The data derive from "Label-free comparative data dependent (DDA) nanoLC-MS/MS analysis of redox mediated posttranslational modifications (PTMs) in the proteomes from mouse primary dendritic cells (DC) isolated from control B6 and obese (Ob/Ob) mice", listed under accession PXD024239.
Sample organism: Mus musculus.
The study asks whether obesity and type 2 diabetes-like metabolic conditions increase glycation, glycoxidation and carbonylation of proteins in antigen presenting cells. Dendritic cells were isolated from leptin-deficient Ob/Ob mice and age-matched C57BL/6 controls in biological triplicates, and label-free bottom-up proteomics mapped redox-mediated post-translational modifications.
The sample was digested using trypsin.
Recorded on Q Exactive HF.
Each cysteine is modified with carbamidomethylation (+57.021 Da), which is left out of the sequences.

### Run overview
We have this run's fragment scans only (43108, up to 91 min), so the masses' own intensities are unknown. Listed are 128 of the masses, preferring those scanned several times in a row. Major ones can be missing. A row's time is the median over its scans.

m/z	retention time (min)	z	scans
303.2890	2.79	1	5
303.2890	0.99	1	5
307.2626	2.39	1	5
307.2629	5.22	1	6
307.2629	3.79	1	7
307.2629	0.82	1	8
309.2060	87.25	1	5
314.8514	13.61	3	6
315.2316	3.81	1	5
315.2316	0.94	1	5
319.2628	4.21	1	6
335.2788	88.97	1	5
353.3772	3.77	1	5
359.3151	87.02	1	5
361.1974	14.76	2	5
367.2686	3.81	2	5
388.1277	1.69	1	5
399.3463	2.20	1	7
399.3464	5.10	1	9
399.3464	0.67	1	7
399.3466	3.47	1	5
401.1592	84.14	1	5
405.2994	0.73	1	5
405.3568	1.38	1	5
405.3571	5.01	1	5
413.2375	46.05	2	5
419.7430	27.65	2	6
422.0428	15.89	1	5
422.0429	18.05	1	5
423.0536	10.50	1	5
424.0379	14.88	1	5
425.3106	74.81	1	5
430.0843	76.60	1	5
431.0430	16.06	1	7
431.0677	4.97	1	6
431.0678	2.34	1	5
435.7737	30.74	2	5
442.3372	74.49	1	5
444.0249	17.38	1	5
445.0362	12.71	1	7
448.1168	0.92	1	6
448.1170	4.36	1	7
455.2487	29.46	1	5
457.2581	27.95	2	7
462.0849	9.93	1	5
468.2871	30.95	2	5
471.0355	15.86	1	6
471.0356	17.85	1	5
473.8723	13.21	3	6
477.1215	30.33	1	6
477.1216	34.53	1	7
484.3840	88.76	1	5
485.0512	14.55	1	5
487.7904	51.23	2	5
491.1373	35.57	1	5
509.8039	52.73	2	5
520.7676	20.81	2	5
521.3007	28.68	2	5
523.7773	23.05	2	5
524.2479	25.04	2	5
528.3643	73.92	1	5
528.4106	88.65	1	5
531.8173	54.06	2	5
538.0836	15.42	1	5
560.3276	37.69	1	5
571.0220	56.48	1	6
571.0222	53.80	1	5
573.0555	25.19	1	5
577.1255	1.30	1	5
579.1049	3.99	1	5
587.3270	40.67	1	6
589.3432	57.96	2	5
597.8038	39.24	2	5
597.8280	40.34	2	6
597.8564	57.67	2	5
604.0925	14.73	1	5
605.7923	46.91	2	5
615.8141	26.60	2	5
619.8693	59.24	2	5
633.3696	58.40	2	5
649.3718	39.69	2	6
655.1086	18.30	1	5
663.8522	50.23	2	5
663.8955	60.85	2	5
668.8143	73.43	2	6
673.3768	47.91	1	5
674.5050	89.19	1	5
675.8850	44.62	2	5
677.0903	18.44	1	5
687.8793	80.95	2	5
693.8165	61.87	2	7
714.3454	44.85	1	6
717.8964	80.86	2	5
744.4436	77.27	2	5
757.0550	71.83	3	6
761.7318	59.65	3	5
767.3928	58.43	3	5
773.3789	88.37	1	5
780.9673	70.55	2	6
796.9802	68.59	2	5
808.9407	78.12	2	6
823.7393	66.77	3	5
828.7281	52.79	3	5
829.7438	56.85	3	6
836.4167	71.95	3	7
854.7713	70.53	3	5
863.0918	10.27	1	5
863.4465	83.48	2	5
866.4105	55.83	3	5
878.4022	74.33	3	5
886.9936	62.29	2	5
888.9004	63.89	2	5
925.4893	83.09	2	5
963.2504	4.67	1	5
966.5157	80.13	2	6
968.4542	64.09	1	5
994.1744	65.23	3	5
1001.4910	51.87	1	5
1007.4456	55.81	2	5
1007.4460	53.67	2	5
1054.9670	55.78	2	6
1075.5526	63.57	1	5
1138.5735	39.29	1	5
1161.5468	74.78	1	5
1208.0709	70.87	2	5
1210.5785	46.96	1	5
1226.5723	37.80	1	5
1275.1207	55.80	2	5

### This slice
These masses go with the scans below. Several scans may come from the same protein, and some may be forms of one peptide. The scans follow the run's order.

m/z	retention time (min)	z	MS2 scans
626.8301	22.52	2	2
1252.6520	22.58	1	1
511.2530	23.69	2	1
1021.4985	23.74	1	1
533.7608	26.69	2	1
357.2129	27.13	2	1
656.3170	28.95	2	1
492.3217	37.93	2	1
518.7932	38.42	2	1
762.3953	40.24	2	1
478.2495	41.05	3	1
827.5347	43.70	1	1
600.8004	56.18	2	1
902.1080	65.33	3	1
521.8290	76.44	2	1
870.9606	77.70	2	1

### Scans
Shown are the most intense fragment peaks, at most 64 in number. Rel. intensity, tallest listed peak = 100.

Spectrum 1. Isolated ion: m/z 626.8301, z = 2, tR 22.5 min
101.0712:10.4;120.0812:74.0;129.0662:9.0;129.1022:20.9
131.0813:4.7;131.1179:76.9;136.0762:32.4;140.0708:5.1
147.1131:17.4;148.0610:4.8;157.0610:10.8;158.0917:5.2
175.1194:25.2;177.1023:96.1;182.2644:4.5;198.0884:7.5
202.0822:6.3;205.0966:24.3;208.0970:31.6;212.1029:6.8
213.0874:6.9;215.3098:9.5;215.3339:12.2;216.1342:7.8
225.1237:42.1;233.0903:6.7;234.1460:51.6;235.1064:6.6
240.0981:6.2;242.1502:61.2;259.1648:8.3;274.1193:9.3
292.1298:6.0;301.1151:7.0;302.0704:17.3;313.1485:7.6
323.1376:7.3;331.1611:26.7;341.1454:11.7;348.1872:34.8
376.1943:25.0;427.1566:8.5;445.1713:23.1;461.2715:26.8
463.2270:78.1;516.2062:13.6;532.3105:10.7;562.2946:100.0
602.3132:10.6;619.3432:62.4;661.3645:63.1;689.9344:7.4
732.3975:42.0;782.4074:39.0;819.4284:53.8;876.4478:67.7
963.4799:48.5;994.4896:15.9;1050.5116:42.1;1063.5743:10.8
First choice: LQQTYSALNSK
P(correct): 99%
Protein: Ras GTPase-activating-like protein IQGAP1 (Iqgap1, Q9JKF1)
Peak annotations: y6 619.3432, b2 242.1502, y2 234.1460, b2-NH3 225.1237, y7 782.4074, y3 348.1872, immonium Y 136.0762, y4 461.2715, y3-NH3 331.1611, y1-H2O 129.1022, y1 147.1131, y9-NH3 994.4896, y5 532.3105, y6-NH3 602.3132, immonium Q 101.0712, y2-H2O 216.1342

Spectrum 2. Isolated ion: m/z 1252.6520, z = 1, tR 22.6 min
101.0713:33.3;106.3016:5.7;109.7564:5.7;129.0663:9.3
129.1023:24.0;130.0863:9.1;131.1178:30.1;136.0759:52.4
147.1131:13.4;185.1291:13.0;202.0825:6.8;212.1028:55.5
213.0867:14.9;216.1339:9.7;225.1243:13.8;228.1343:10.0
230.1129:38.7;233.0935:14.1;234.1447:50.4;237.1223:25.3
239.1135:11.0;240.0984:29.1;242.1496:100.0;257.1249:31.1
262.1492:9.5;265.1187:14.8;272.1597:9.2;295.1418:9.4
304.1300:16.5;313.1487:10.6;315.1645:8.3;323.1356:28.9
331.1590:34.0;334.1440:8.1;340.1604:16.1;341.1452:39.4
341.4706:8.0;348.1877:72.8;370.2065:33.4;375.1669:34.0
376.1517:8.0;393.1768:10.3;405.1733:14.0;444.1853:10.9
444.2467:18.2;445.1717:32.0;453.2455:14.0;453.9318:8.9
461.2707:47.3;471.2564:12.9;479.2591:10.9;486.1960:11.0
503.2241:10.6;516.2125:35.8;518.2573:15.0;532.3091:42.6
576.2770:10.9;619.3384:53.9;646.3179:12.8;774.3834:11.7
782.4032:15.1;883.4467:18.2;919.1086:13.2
The same neutral mass as scan 1, at another charge and at about the same time. The peaks in common include scan 1's b2, y1, y2, y3, y4, y5, y6 and y7.
First choice: LQQTYSALNSK
P(correct): 99%
Protein: Ras GTPase-activating-like protein IQGAP1 (Iqgap1, Q9JKF1)
Peak annotations: b2 242.1496, y3 348.1877, y6 619.3384, immonium Y 136.0759, y2 234.1447, y4 461.2707, y5 532.3091, int(QTY-H2O) 375.1669, b3 370.2065, immonium Q 101.0713, y1-H2O 129.1023, y8 883.4467, y7 782.4032, y1 147.1131, b4 471.2564, b7-H2O 774.3834, int(QTY) 393.1768, y2-H2O 216.1339, int(SAL) 272.1597, int(LNS) 315.1645

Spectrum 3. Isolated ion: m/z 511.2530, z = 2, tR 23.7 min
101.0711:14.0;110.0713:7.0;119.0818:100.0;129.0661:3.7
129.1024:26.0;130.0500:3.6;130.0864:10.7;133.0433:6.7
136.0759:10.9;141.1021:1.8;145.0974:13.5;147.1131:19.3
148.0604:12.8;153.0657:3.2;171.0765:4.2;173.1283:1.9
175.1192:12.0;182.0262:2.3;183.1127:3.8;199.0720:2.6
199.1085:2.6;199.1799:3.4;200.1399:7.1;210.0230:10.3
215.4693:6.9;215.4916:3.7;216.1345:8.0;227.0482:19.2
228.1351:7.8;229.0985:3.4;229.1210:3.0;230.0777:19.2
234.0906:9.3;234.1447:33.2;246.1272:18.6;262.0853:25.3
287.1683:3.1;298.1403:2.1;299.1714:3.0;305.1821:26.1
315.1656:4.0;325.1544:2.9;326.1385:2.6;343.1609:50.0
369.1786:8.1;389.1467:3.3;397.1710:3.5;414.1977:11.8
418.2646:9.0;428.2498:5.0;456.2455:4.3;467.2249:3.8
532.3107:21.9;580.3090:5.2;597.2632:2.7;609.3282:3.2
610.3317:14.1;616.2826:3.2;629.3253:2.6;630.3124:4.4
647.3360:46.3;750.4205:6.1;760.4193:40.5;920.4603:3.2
First choice: TCLDNLASK
P(correct): 99%
Protein: Ras GTPase-activating-like protein IQGAP1 (Iqgap1, Q9JKF1)
Peak annotations: int(LDN) 343.1609, y6 647.3360, y7 760.4193, y2 234.1447, y3 305.1821, y1-H2O 129.1024, b2 262.0853, y5 532.3107, y1 147.1131, int(DNLA) 414.1977, y1-NH3 130.0864, a2 234.0906, y4 418.2646, y2-H2O 216.1345, immonium C(cam) 133.0433, y6-NH3 630.3124, int(LDNL) 456.2455, y6-H2O++ 315.1656, int(CLD) 389.1467, y3-H2O 287.1683, int(NLA) 299.1714, y6-H2O 629.3253

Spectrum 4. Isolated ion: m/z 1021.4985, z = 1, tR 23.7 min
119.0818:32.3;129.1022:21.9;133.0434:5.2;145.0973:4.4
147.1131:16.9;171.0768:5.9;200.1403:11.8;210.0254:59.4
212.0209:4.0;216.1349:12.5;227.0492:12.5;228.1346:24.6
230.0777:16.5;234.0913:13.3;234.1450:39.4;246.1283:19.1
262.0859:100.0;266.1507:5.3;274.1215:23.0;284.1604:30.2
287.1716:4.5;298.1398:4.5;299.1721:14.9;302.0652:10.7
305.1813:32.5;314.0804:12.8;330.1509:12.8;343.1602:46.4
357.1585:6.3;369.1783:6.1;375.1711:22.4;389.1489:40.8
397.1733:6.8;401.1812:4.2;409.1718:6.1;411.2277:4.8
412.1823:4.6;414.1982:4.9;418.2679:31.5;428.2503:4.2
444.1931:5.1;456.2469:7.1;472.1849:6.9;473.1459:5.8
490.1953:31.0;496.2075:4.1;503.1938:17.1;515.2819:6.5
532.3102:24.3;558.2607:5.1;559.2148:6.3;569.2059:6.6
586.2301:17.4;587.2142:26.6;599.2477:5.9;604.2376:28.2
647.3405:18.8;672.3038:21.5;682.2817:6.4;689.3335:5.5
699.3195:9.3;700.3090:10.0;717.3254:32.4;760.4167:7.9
The same neutral mass as scan 3, in a different charge state and at about the same time. Shared peaks include scan 3's b2, y1, y2, y3, y4, y5, y6 and y7.
First choice: TCLDNLASK
P(correct): 99%
Protein: Ras GTPase-activating-like protein IQGAP1 (Iqgap1, Q9JKF1)
Peak annotations: b2 262.0859, int(LDN) 343.1602, int(CLD) 389.1489, y2 234.1450, y3 305.1813, b6 717.3254, y4 418.2679, b4 490.1953, b5 604.2376, b5-NH3 587.2142, int(NL) 228.1346, y5 532.3102, int(CL) 274.1215, b3 375.1711, y1-H2O 129.1022, int(CL-CO) 246.1283, y6 647.3405, b5-H2O 586.2301, int(CLDN) 503.1938, y1 147.1131, int(DN) 230.0777, int(NLA) 299.1721, a2 234.0913, y2-H2O 216.1349, int(NL-CO) 200.1403, b6-NH3 700.3090, b6-H2O 699.3195, y7 760.4167, int(LDNL) 456.2469, b4-H2O 472.1849, y5-NH3 515.2819, a6 689.3335, immonium C(cam) 133.0434, int(DNLA) 414.1982, y3-H2O 287.1716

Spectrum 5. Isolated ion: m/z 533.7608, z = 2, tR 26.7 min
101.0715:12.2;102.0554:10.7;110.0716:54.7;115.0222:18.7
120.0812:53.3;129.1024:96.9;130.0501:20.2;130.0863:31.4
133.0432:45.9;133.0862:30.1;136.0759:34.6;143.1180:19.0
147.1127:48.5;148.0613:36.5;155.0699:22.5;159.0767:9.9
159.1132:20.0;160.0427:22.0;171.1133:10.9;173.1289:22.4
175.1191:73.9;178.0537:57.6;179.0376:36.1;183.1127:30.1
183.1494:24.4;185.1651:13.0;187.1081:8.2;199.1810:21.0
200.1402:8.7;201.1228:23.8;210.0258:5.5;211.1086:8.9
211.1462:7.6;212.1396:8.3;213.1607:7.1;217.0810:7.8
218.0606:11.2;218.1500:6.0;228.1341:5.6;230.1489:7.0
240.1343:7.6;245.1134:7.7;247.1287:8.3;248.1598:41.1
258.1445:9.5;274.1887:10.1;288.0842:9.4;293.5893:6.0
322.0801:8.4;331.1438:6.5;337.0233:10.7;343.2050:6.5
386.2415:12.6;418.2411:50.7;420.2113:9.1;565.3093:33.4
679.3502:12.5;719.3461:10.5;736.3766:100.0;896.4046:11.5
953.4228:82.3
First choice: LGCGNFGSVR
P(correct): 99%
Protein: Tyrosine-protein kinase ZAP-70 (Zap70, P43404)
Peak annotations: y7 736.3766, y9 953.4228, y1 175.1191, immonium F 120.0812, y4 418.2411, immonium C(cam) 133.0432, y5 565.3093, a2 143.1180, y6 679.3502, y8 896.4046, b2 171.1133, y7-NH3 719.3461, y2 274.1887, y3-H2O 343.2050, b3 331.1438

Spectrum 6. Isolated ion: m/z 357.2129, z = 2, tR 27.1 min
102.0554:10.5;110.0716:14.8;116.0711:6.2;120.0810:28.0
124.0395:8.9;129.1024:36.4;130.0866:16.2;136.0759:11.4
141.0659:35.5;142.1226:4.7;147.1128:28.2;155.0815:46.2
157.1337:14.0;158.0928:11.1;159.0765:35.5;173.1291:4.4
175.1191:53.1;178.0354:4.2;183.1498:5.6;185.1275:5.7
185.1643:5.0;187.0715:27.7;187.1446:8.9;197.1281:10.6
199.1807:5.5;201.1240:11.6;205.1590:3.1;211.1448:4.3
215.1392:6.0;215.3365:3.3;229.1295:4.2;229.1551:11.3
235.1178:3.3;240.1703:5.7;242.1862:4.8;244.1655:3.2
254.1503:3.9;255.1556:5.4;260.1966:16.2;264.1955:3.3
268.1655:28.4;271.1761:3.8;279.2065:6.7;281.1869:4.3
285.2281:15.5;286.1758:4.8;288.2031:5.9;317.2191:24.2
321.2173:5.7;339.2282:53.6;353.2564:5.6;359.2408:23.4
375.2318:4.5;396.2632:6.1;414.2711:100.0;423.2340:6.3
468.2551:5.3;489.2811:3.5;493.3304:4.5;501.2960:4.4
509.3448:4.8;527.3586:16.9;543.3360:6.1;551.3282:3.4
First choice: DAIPGLK
P(correct): 99%
Protein: TBC1 domain family member 15 (Tbc1d15, Q9CXF4)
Peak annotations: y4 414.2711, y1-H2O 129.1024, a2 159.0765, int(IPG) 268.1655, y1 147.1128, b2 187.0715, y3 317.2191, y5 527.3586, y2 260.1966, y1-NH3 130.0866, y4-H2O 396.2632, y2-H2O 242.1862

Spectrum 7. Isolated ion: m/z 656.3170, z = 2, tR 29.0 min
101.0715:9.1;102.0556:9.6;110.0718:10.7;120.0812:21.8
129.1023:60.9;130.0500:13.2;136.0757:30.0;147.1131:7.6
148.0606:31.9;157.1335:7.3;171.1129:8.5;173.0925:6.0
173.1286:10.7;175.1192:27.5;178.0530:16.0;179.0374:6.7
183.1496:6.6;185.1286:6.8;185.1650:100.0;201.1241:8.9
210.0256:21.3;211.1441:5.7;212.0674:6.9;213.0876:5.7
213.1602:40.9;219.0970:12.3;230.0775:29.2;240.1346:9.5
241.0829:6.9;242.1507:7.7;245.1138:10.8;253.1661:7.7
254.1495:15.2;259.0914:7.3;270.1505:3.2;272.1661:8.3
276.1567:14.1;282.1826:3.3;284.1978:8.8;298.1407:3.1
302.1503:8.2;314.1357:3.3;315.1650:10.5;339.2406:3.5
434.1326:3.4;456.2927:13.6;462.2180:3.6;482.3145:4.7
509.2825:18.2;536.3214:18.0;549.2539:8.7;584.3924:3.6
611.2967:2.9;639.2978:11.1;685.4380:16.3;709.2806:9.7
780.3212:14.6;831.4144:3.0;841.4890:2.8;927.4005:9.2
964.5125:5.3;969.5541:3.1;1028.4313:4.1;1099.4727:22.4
First choice: VIATFACSGEKE
P(correct): 99%
Protein: 4-trimethylaminobutyraldehyde dehydrogenase (Aldh9a1, Q9JLJ2)
Peak annotations: a2 185.1650, b2 213.1602, y1 148.0606, y10 1099.4727, immonium F 120.0812, y7 780.3212, y2 276.1567, y1-H2O 130.0500, int(GEK) 315.1650, y6 709.2806, immonium E 102.0556, y8 927.4005, b3 284.1978, y5 549.2539, y9 1028.4313, y4 462.2180, int(CSGE) 434.1326

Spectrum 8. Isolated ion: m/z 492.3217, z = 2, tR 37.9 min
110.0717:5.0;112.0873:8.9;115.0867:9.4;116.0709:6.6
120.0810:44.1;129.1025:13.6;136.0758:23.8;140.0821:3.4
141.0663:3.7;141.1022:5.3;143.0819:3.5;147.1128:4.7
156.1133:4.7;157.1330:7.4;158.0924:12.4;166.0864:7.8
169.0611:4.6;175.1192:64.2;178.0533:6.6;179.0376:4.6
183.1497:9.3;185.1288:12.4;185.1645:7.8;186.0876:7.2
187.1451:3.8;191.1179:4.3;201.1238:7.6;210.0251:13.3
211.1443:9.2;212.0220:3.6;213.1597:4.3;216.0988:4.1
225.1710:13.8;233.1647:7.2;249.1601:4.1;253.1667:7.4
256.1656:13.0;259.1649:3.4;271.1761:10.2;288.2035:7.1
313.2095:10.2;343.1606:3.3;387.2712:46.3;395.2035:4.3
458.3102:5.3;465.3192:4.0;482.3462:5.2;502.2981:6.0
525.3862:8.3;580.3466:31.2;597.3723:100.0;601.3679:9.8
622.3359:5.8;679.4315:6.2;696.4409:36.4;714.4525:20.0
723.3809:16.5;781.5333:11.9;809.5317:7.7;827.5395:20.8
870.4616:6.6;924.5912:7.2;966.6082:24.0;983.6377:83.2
First choice: RLIVDVIR
P(correct): 99%
Protein: Ras GTPase-activating-like protein IQGAP1 (Iqgap1, Q9JKF1)
Peak annotations: b5 597.3723, precursor 983.6377, y1 175.1192, y3 387.2712, b6 696.4409, b5-NH3 580.3466, y7 827.5395, y6 714.4525, y1-NH3 158.0924, a7 781.5333, y2-NH3 271.1761, y5 601.3679, immonium R-NH3 112.0873, int(IV-CO) 185.1645, b7 809.5317, b2-NH3 253.1667, b4-NH3++ 233.1647, y2 288.2035, y4 502.2981, b4 482.3462, int(IV) 213.1597, b4-NH3 465.3192

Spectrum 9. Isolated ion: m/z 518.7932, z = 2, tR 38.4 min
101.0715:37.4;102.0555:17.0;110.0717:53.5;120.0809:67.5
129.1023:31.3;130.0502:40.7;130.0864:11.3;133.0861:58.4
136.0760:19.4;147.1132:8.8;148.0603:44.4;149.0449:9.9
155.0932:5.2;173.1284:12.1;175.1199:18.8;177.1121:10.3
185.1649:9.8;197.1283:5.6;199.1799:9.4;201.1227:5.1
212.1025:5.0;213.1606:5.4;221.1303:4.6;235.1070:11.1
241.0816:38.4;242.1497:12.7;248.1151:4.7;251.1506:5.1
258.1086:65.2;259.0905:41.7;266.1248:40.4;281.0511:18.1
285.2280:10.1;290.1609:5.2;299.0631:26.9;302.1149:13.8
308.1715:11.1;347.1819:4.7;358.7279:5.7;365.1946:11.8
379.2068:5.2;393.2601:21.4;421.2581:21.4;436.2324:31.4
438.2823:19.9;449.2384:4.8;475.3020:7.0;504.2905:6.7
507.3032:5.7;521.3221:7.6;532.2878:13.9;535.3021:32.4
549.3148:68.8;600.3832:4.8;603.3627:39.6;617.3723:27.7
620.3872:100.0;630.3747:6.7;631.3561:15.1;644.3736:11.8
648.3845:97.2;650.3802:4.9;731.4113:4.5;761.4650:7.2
First choice: LGLHQVLQE
P(correct): 95%
Protein: Protein diaphanous homolog 1 (Diaph1, O08808)
Peak annotations: a6 620.3872, b6 648.3845, b5 549.3148, y2-H2O 258.1086, immonium H 110.0717, y1 148.0603, y2-NH3 259.0905, y1-H2O 130.0502, immonium Q 101.0715, int(GLHQ) 436.2324, b4 421.2581, a4 393.2601, immonium E 102.0555, b6-NH3 631.3561, b5-NH3 532.2878, int(HQV) 365.1946, int(GLH) 308.1715, a5 521.3221, b7 761.4650, b6-H2O 630.3747, int(LHQ) 379.2068

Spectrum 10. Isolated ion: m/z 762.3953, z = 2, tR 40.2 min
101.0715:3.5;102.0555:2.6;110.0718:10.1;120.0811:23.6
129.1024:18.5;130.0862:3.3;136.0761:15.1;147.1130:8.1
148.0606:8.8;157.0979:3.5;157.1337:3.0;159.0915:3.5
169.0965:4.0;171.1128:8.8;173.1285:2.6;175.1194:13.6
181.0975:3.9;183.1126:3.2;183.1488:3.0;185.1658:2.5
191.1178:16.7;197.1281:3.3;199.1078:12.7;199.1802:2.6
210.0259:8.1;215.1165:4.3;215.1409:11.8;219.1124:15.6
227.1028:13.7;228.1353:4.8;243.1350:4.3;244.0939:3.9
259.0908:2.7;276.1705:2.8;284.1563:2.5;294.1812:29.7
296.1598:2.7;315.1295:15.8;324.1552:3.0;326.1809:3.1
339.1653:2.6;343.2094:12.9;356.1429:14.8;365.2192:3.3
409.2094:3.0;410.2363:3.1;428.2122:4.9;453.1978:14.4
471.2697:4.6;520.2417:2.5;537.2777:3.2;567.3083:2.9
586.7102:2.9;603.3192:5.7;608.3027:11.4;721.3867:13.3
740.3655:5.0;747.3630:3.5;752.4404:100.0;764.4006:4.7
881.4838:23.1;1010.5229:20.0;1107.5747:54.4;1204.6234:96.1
First choice: AFTPPEEPALQPAR
P(correct): 99%
Protein: Ribosome biogenesis protein BOP1 (Bop1, P97452)
Peak annotations: y7 752.4404, y11 1204.6234, y10 1107.5747, immonium F 120.0811, y8 881.4838, y9 1010.5229, a2 191.1178, b2 219.1124, int(PEE) 356.1429, int(PPEE) 453.1978, int(PE) 227.1028, y1 175.1194, y3 343.2094, int(TP) 199.1078, int(TP-CO) 171.1128, y4 471.2697, int(PA) 169.0965, int(TP-H2O) 181.0975, immonium Q 101.0715, y3-NH3 326.1809, int(PALQ) 410.2363, int(PPE) 324.1552, int(EE) 259.0908, int(TPP) 296.1598, immonium E 102.0555

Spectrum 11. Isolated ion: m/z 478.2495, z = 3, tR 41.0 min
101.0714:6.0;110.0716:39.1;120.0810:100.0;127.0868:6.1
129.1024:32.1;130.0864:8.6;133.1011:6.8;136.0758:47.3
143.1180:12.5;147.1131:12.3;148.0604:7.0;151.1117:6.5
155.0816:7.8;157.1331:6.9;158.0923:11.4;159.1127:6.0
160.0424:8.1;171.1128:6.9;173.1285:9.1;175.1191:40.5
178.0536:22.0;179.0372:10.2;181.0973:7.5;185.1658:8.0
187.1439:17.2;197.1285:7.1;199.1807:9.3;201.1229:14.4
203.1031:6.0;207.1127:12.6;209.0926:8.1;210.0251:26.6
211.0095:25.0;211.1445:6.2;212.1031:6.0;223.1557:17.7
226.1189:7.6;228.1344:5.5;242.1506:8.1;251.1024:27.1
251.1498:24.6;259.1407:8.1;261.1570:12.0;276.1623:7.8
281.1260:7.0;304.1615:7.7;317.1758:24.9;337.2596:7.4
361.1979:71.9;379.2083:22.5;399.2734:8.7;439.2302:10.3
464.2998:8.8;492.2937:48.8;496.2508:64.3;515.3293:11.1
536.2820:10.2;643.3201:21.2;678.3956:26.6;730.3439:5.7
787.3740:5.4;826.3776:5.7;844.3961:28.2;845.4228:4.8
First choice: HIQLPGGSFGYTR
P(correct): 99%
Protein: 4-trimethylaminobutyraldehyde dehydrogenase (Aldh9a1, Q9JLJ2)
Peak annotations: immonium F 120.0810, b3-H2O 361.1979, y4 496.2508, b4 492.2937, immonium Y 136.0758, y1 175.1191, immonium H 110.0716, y8 844.3961, b2 251.1498, b3 379.2083, y5 643.3201, a2 223.1557, y1-NH3 158.0923, y3 439.2302, a4 464.2998, y2-NH3 259.1407, int(IQ) 242.1506, int(PG) 155.0816, int(LP) 211.1445, int(PG-CO) 127.0868, int(PGG) 212.1031, immonium Q 101.0714, y8-H2O 826.3776, y7 787.3740

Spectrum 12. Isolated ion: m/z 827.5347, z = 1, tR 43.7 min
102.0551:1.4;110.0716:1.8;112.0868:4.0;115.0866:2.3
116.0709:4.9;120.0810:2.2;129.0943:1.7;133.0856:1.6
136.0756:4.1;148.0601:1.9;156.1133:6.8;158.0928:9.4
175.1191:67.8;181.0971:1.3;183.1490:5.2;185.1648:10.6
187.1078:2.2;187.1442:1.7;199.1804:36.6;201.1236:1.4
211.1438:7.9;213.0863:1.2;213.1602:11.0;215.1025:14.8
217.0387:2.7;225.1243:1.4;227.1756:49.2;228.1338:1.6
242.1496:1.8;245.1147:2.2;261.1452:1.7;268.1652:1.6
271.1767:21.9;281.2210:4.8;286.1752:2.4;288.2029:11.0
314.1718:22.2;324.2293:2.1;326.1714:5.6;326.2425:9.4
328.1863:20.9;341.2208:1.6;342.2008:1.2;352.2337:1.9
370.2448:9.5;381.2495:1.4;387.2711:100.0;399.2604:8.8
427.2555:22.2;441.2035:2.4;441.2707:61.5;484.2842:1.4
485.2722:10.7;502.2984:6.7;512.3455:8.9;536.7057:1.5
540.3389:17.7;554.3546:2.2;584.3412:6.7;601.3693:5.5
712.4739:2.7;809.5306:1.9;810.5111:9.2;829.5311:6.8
Against scan 8, this peptide measures about 156.10 Da lighter. Shared peaks include that scan's y1, y2, y3, y4 and y5. Shifted by that mass: that scan's b4 to 326.2425 (b3 here), b5 to 441.2707 (b4 here), b6 to 540.3389 (b5 here).
First choice: LIVDVIR
P(correct): 95%
Protein: Ras GTPase-activating-like protein IQGAP1 (Iqgap1, Q9JKF1)
Peak annotations: y3 387.2711, y1 175.1191, b4 441.2707, b2 227.1756, a2 199.1804, int(VDV) 314.1718, int(IVDV) 427.2555, int(IVD) 328.1863, b5 540.3389, int(VD) 215.1025, y2 288.2029, int(IV) 213.1602, y4-NH3 485.2722, int(IV-CO) 185.1648, b3 326.2425, precursor-NH3 810.5111, a5 512.3455, y4 502.2984, y5-NH3 584.3412, y5 601.3693, immonium R-NH3 112.0868, int(VD-CO) 187.1078, precursor-H2O 809.5306, y4-H2O 484.2842

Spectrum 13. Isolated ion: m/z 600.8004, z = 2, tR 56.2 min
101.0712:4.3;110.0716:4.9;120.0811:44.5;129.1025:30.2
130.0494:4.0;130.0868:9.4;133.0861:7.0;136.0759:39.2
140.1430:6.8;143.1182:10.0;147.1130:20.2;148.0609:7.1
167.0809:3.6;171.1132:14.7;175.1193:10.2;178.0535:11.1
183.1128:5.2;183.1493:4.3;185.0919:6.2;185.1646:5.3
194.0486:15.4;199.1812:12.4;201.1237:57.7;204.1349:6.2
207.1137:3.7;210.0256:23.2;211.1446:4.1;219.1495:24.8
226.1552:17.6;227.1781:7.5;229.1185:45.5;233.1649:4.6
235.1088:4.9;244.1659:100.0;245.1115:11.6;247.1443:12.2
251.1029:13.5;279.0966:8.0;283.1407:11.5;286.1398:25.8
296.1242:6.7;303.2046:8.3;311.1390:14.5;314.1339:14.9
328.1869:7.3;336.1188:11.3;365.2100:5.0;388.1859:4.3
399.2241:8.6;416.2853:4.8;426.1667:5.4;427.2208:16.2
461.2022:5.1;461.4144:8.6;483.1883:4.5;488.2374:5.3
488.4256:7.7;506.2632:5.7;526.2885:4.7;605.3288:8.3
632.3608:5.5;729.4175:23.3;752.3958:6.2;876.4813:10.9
First choice: LGDYFVFDPK
P(correct): 99%
Protein: Protein diaphanous homolog 1 (Diaph1, O08808)
Peak annotations: y2 244.1659, immonium F 120.0811, immonium Y 136.0759, y1-H2O 129.1025, b3 286.1398, y1 147.1130, y2-H2O 226.1552, b2 171.1132, int(GDY) 336.1188, a2 143.1182, y1-NH3 130.0868, y5 605.3288, y6 752.3958, y4 506.2632, int(DYF) 426.1667, int(GDYF) 483.1883

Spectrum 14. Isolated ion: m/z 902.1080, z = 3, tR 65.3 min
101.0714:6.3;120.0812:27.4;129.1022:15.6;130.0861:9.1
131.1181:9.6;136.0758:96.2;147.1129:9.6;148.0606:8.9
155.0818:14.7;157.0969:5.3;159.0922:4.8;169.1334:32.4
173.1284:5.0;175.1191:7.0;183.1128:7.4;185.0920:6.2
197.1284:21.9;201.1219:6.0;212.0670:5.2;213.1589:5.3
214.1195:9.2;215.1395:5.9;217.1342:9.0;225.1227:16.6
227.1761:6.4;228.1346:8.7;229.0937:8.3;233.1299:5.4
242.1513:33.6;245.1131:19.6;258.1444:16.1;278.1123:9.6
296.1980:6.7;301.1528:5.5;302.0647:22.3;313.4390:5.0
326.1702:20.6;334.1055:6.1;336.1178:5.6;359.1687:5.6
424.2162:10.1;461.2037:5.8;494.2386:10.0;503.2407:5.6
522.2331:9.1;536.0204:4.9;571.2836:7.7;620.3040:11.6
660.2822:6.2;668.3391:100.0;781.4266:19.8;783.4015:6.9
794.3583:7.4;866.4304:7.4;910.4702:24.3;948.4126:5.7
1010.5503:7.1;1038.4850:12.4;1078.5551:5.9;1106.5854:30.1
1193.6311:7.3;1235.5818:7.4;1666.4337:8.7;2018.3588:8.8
First choice: LQAGTCYINNYNVSPVELPFGGYK
P(correct): 90%
Protein: 4-trimethylaminobutyraldehyde dehydrogenase (Aldh9a1, Q9JLJ2)
Peak annotations: y6 668.3391, immonium Y 136.0758, b2 242.1513, int(PV-CO) 169.1334, y10 1106.5854, immonium F 120.0812, y8 910.4702, int(PV) 197.1284, int(PVE) 326.1702, y7 781.4266, b2-NH3 225.1227, y1-H2O 129.1022, y4 424.2162, y1 147.1129, int(NY) 278.1123, int(NV) 214.1195, y1-NH3 130.0861, int(PFGGY) 522.2331, int(IN) 228.1346, int(NN) 229.0937, y5 571.2836, b7 794.3583, y11 1193.6311, immonium Q 101.0714, int(SP) 185.0920, int(NVS) 301.1528, int(SP-CO) 157.0969

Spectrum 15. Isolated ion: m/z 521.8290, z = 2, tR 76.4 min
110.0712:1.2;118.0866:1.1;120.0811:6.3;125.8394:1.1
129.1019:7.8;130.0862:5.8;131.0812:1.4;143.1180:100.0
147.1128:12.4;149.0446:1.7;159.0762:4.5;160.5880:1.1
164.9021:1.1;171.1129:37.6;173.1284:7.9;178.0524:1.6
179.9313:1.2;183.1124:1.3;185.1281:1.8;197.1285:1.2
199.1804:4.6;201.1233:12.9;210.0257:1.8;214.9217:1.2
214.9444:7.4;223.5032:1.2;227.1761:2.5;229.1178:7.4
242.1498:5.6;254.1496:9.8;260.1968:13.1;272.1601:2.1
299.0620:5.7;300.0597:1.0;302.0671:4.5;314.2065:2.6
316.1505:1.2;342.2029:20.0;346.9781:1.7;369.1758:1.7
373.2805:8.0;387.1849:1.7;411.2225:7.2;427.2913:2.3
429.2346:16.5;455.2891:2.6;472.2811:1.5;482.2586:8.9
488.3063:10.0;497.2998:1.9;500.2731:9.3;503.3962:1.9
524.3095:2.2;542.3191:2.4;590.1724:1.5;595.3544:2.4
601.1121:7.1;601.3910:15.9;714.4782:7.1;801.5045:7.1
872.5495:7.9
First choice: GLASLLDILK
P(correct): 99%
Protein: Protein diaphanous homolog 1 (Diaph1, O08808)
Peak annotations: a2 143.1180, b2 171.1129, int(LLD) 342.2029, int(SLLD) 429.2346, y5 601.3910, y2 260.1968, int(SL) 201.1233, y1 147.1128, y4 488.3063, int(LAS-H2O) 254.1496, y3 373.2805, y8 872.5495, int(SL-CO) 173.1284, y1-H2O 129.1019, int(LD) 229.1178, y7 801.5045, y6 714.4782, y1-NH3 130.0862, b3 242.1498, int(LL-CO) 199.1804, int(AS) 159.0762, int(LLDI) 455.2891, int(SLL) 314.2065, int(LL) 227.1761, int(LAS) 272.1601, int(LA) 185.1281, int(AS-CO) 131.0812, int(SL-H2O) 183.1124

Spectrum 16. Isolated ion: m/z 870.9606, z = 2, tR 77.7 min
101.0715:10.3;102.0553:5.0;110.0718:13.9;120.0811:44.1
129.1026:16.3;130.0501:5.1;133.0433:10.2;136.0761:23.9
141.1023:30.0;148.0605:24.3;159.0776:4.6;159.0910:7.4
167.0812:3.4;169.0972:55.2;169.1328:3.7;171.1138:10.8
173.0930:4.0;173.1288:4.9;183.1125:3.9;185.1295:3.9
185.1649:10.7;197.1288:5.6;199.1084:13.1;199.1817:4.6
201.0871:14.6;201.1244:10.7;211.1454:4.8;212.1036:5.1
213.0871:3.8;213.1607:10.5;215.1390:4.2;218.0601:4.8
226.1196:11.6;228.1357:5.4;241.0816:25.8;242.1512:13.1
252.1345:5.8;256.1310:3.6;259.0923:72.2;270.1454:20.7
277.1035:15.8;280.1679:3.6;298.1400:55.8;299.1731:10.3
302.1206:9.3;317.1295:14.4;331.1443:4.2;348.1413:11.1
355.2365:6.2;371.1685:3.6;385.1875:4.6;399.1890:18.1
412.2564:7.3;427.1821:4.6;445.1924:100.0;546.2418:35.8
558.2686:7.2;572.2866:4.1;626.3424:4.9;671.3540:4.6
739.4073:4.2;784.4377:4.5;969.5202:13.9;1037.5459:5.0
First choice: VGCLQLINALITPAEE
P(correct): 99%
Protein: Protein diaphanous homolog 1 (Diaph1, O08808)
Peak annotations: y4 445.1924, y2-H2O 259.0923, int(PAE) 298.1400, y5 546.2418, y1 148.0605, int(TPA) 270.1454, int(TPAE) 399.1890, a2 129.1026, y2 277.1035, b3 317.1295, b9 969.5202, y3 348.1413, immonium Q 101.0715, int(INA) 299.1731, immonium C(cam) 133.0433, int(LINA) 412.2564, b5 558.2686, int(LQL) 355.2365, int(TPA-H2O) 252.1345, y1-H2O 130.0501, immonium E 102.0553, b6 671.3540, y4-H2O 427.1821, b7 784.4377, int(GCL) 331.1443

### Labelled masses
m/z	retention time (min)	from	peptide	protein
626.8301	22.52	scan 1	LQQTYSALNSK	Iqgap1
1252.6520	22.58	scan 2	LQQTYSALNSK	Iqgap1
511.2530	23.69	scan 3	TCLDNLASK	Iqgap1
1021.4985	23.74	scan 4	TCLDNLASK	Iqgap1
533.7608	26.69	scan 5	LGCGNFGSVR	Zap70
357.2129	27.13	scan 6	DAIPGLK	Tbc1d15
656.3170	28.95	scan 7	VIATFACSGEKE	Aldh9a1
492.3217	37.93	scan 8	RLIVDVIR	Iqgap1
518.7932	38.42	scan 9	LGLHQVLQE	Diaph1
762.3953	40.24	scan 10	AFTPPEEPALQPAR	Bop1
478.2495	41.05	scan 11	HIQLPGGSFGYTR	Aldh9a1
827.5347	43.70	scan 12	LIVDVIR	Iqgap1
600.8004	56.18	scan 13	LGDYFVFDPK	Diaph1
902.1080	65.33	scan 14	LQAGTCYINNYNVSPVELPFGGYK	Aldh9a1
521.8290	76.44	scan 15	GLASLLDILK	Diaph1
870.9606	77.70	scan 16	VGCLQLINALITPAEE	Diaph1

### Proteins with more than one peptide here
- Scans 1, 2, 3, 4, 8 and 12: 4 peptides of Ras GTPase-activating-like protein IQGAP1 (Iqgap1, Q9JKF1). These scans cover residues 1390-1397, 1506-1516 and 1533-1541 of its 1657 residues.
- Scans 7, 11 and 14: 3 peptides of 4-trimethylaminobutyraldehyde dehydrogenase (Aldh9a1, Q9JLJ2). These scans cover residues 39-50, 131-143 and 438-461 of its 494 residues.
- Scans 9, 13, 15 and 16: 4 peptides of Protein diaphanous homolog 1 (Diaph1, O08808). These scans cover residues 178-187, 303-318, 332-340 and 1101-1110 of its 1255 residues.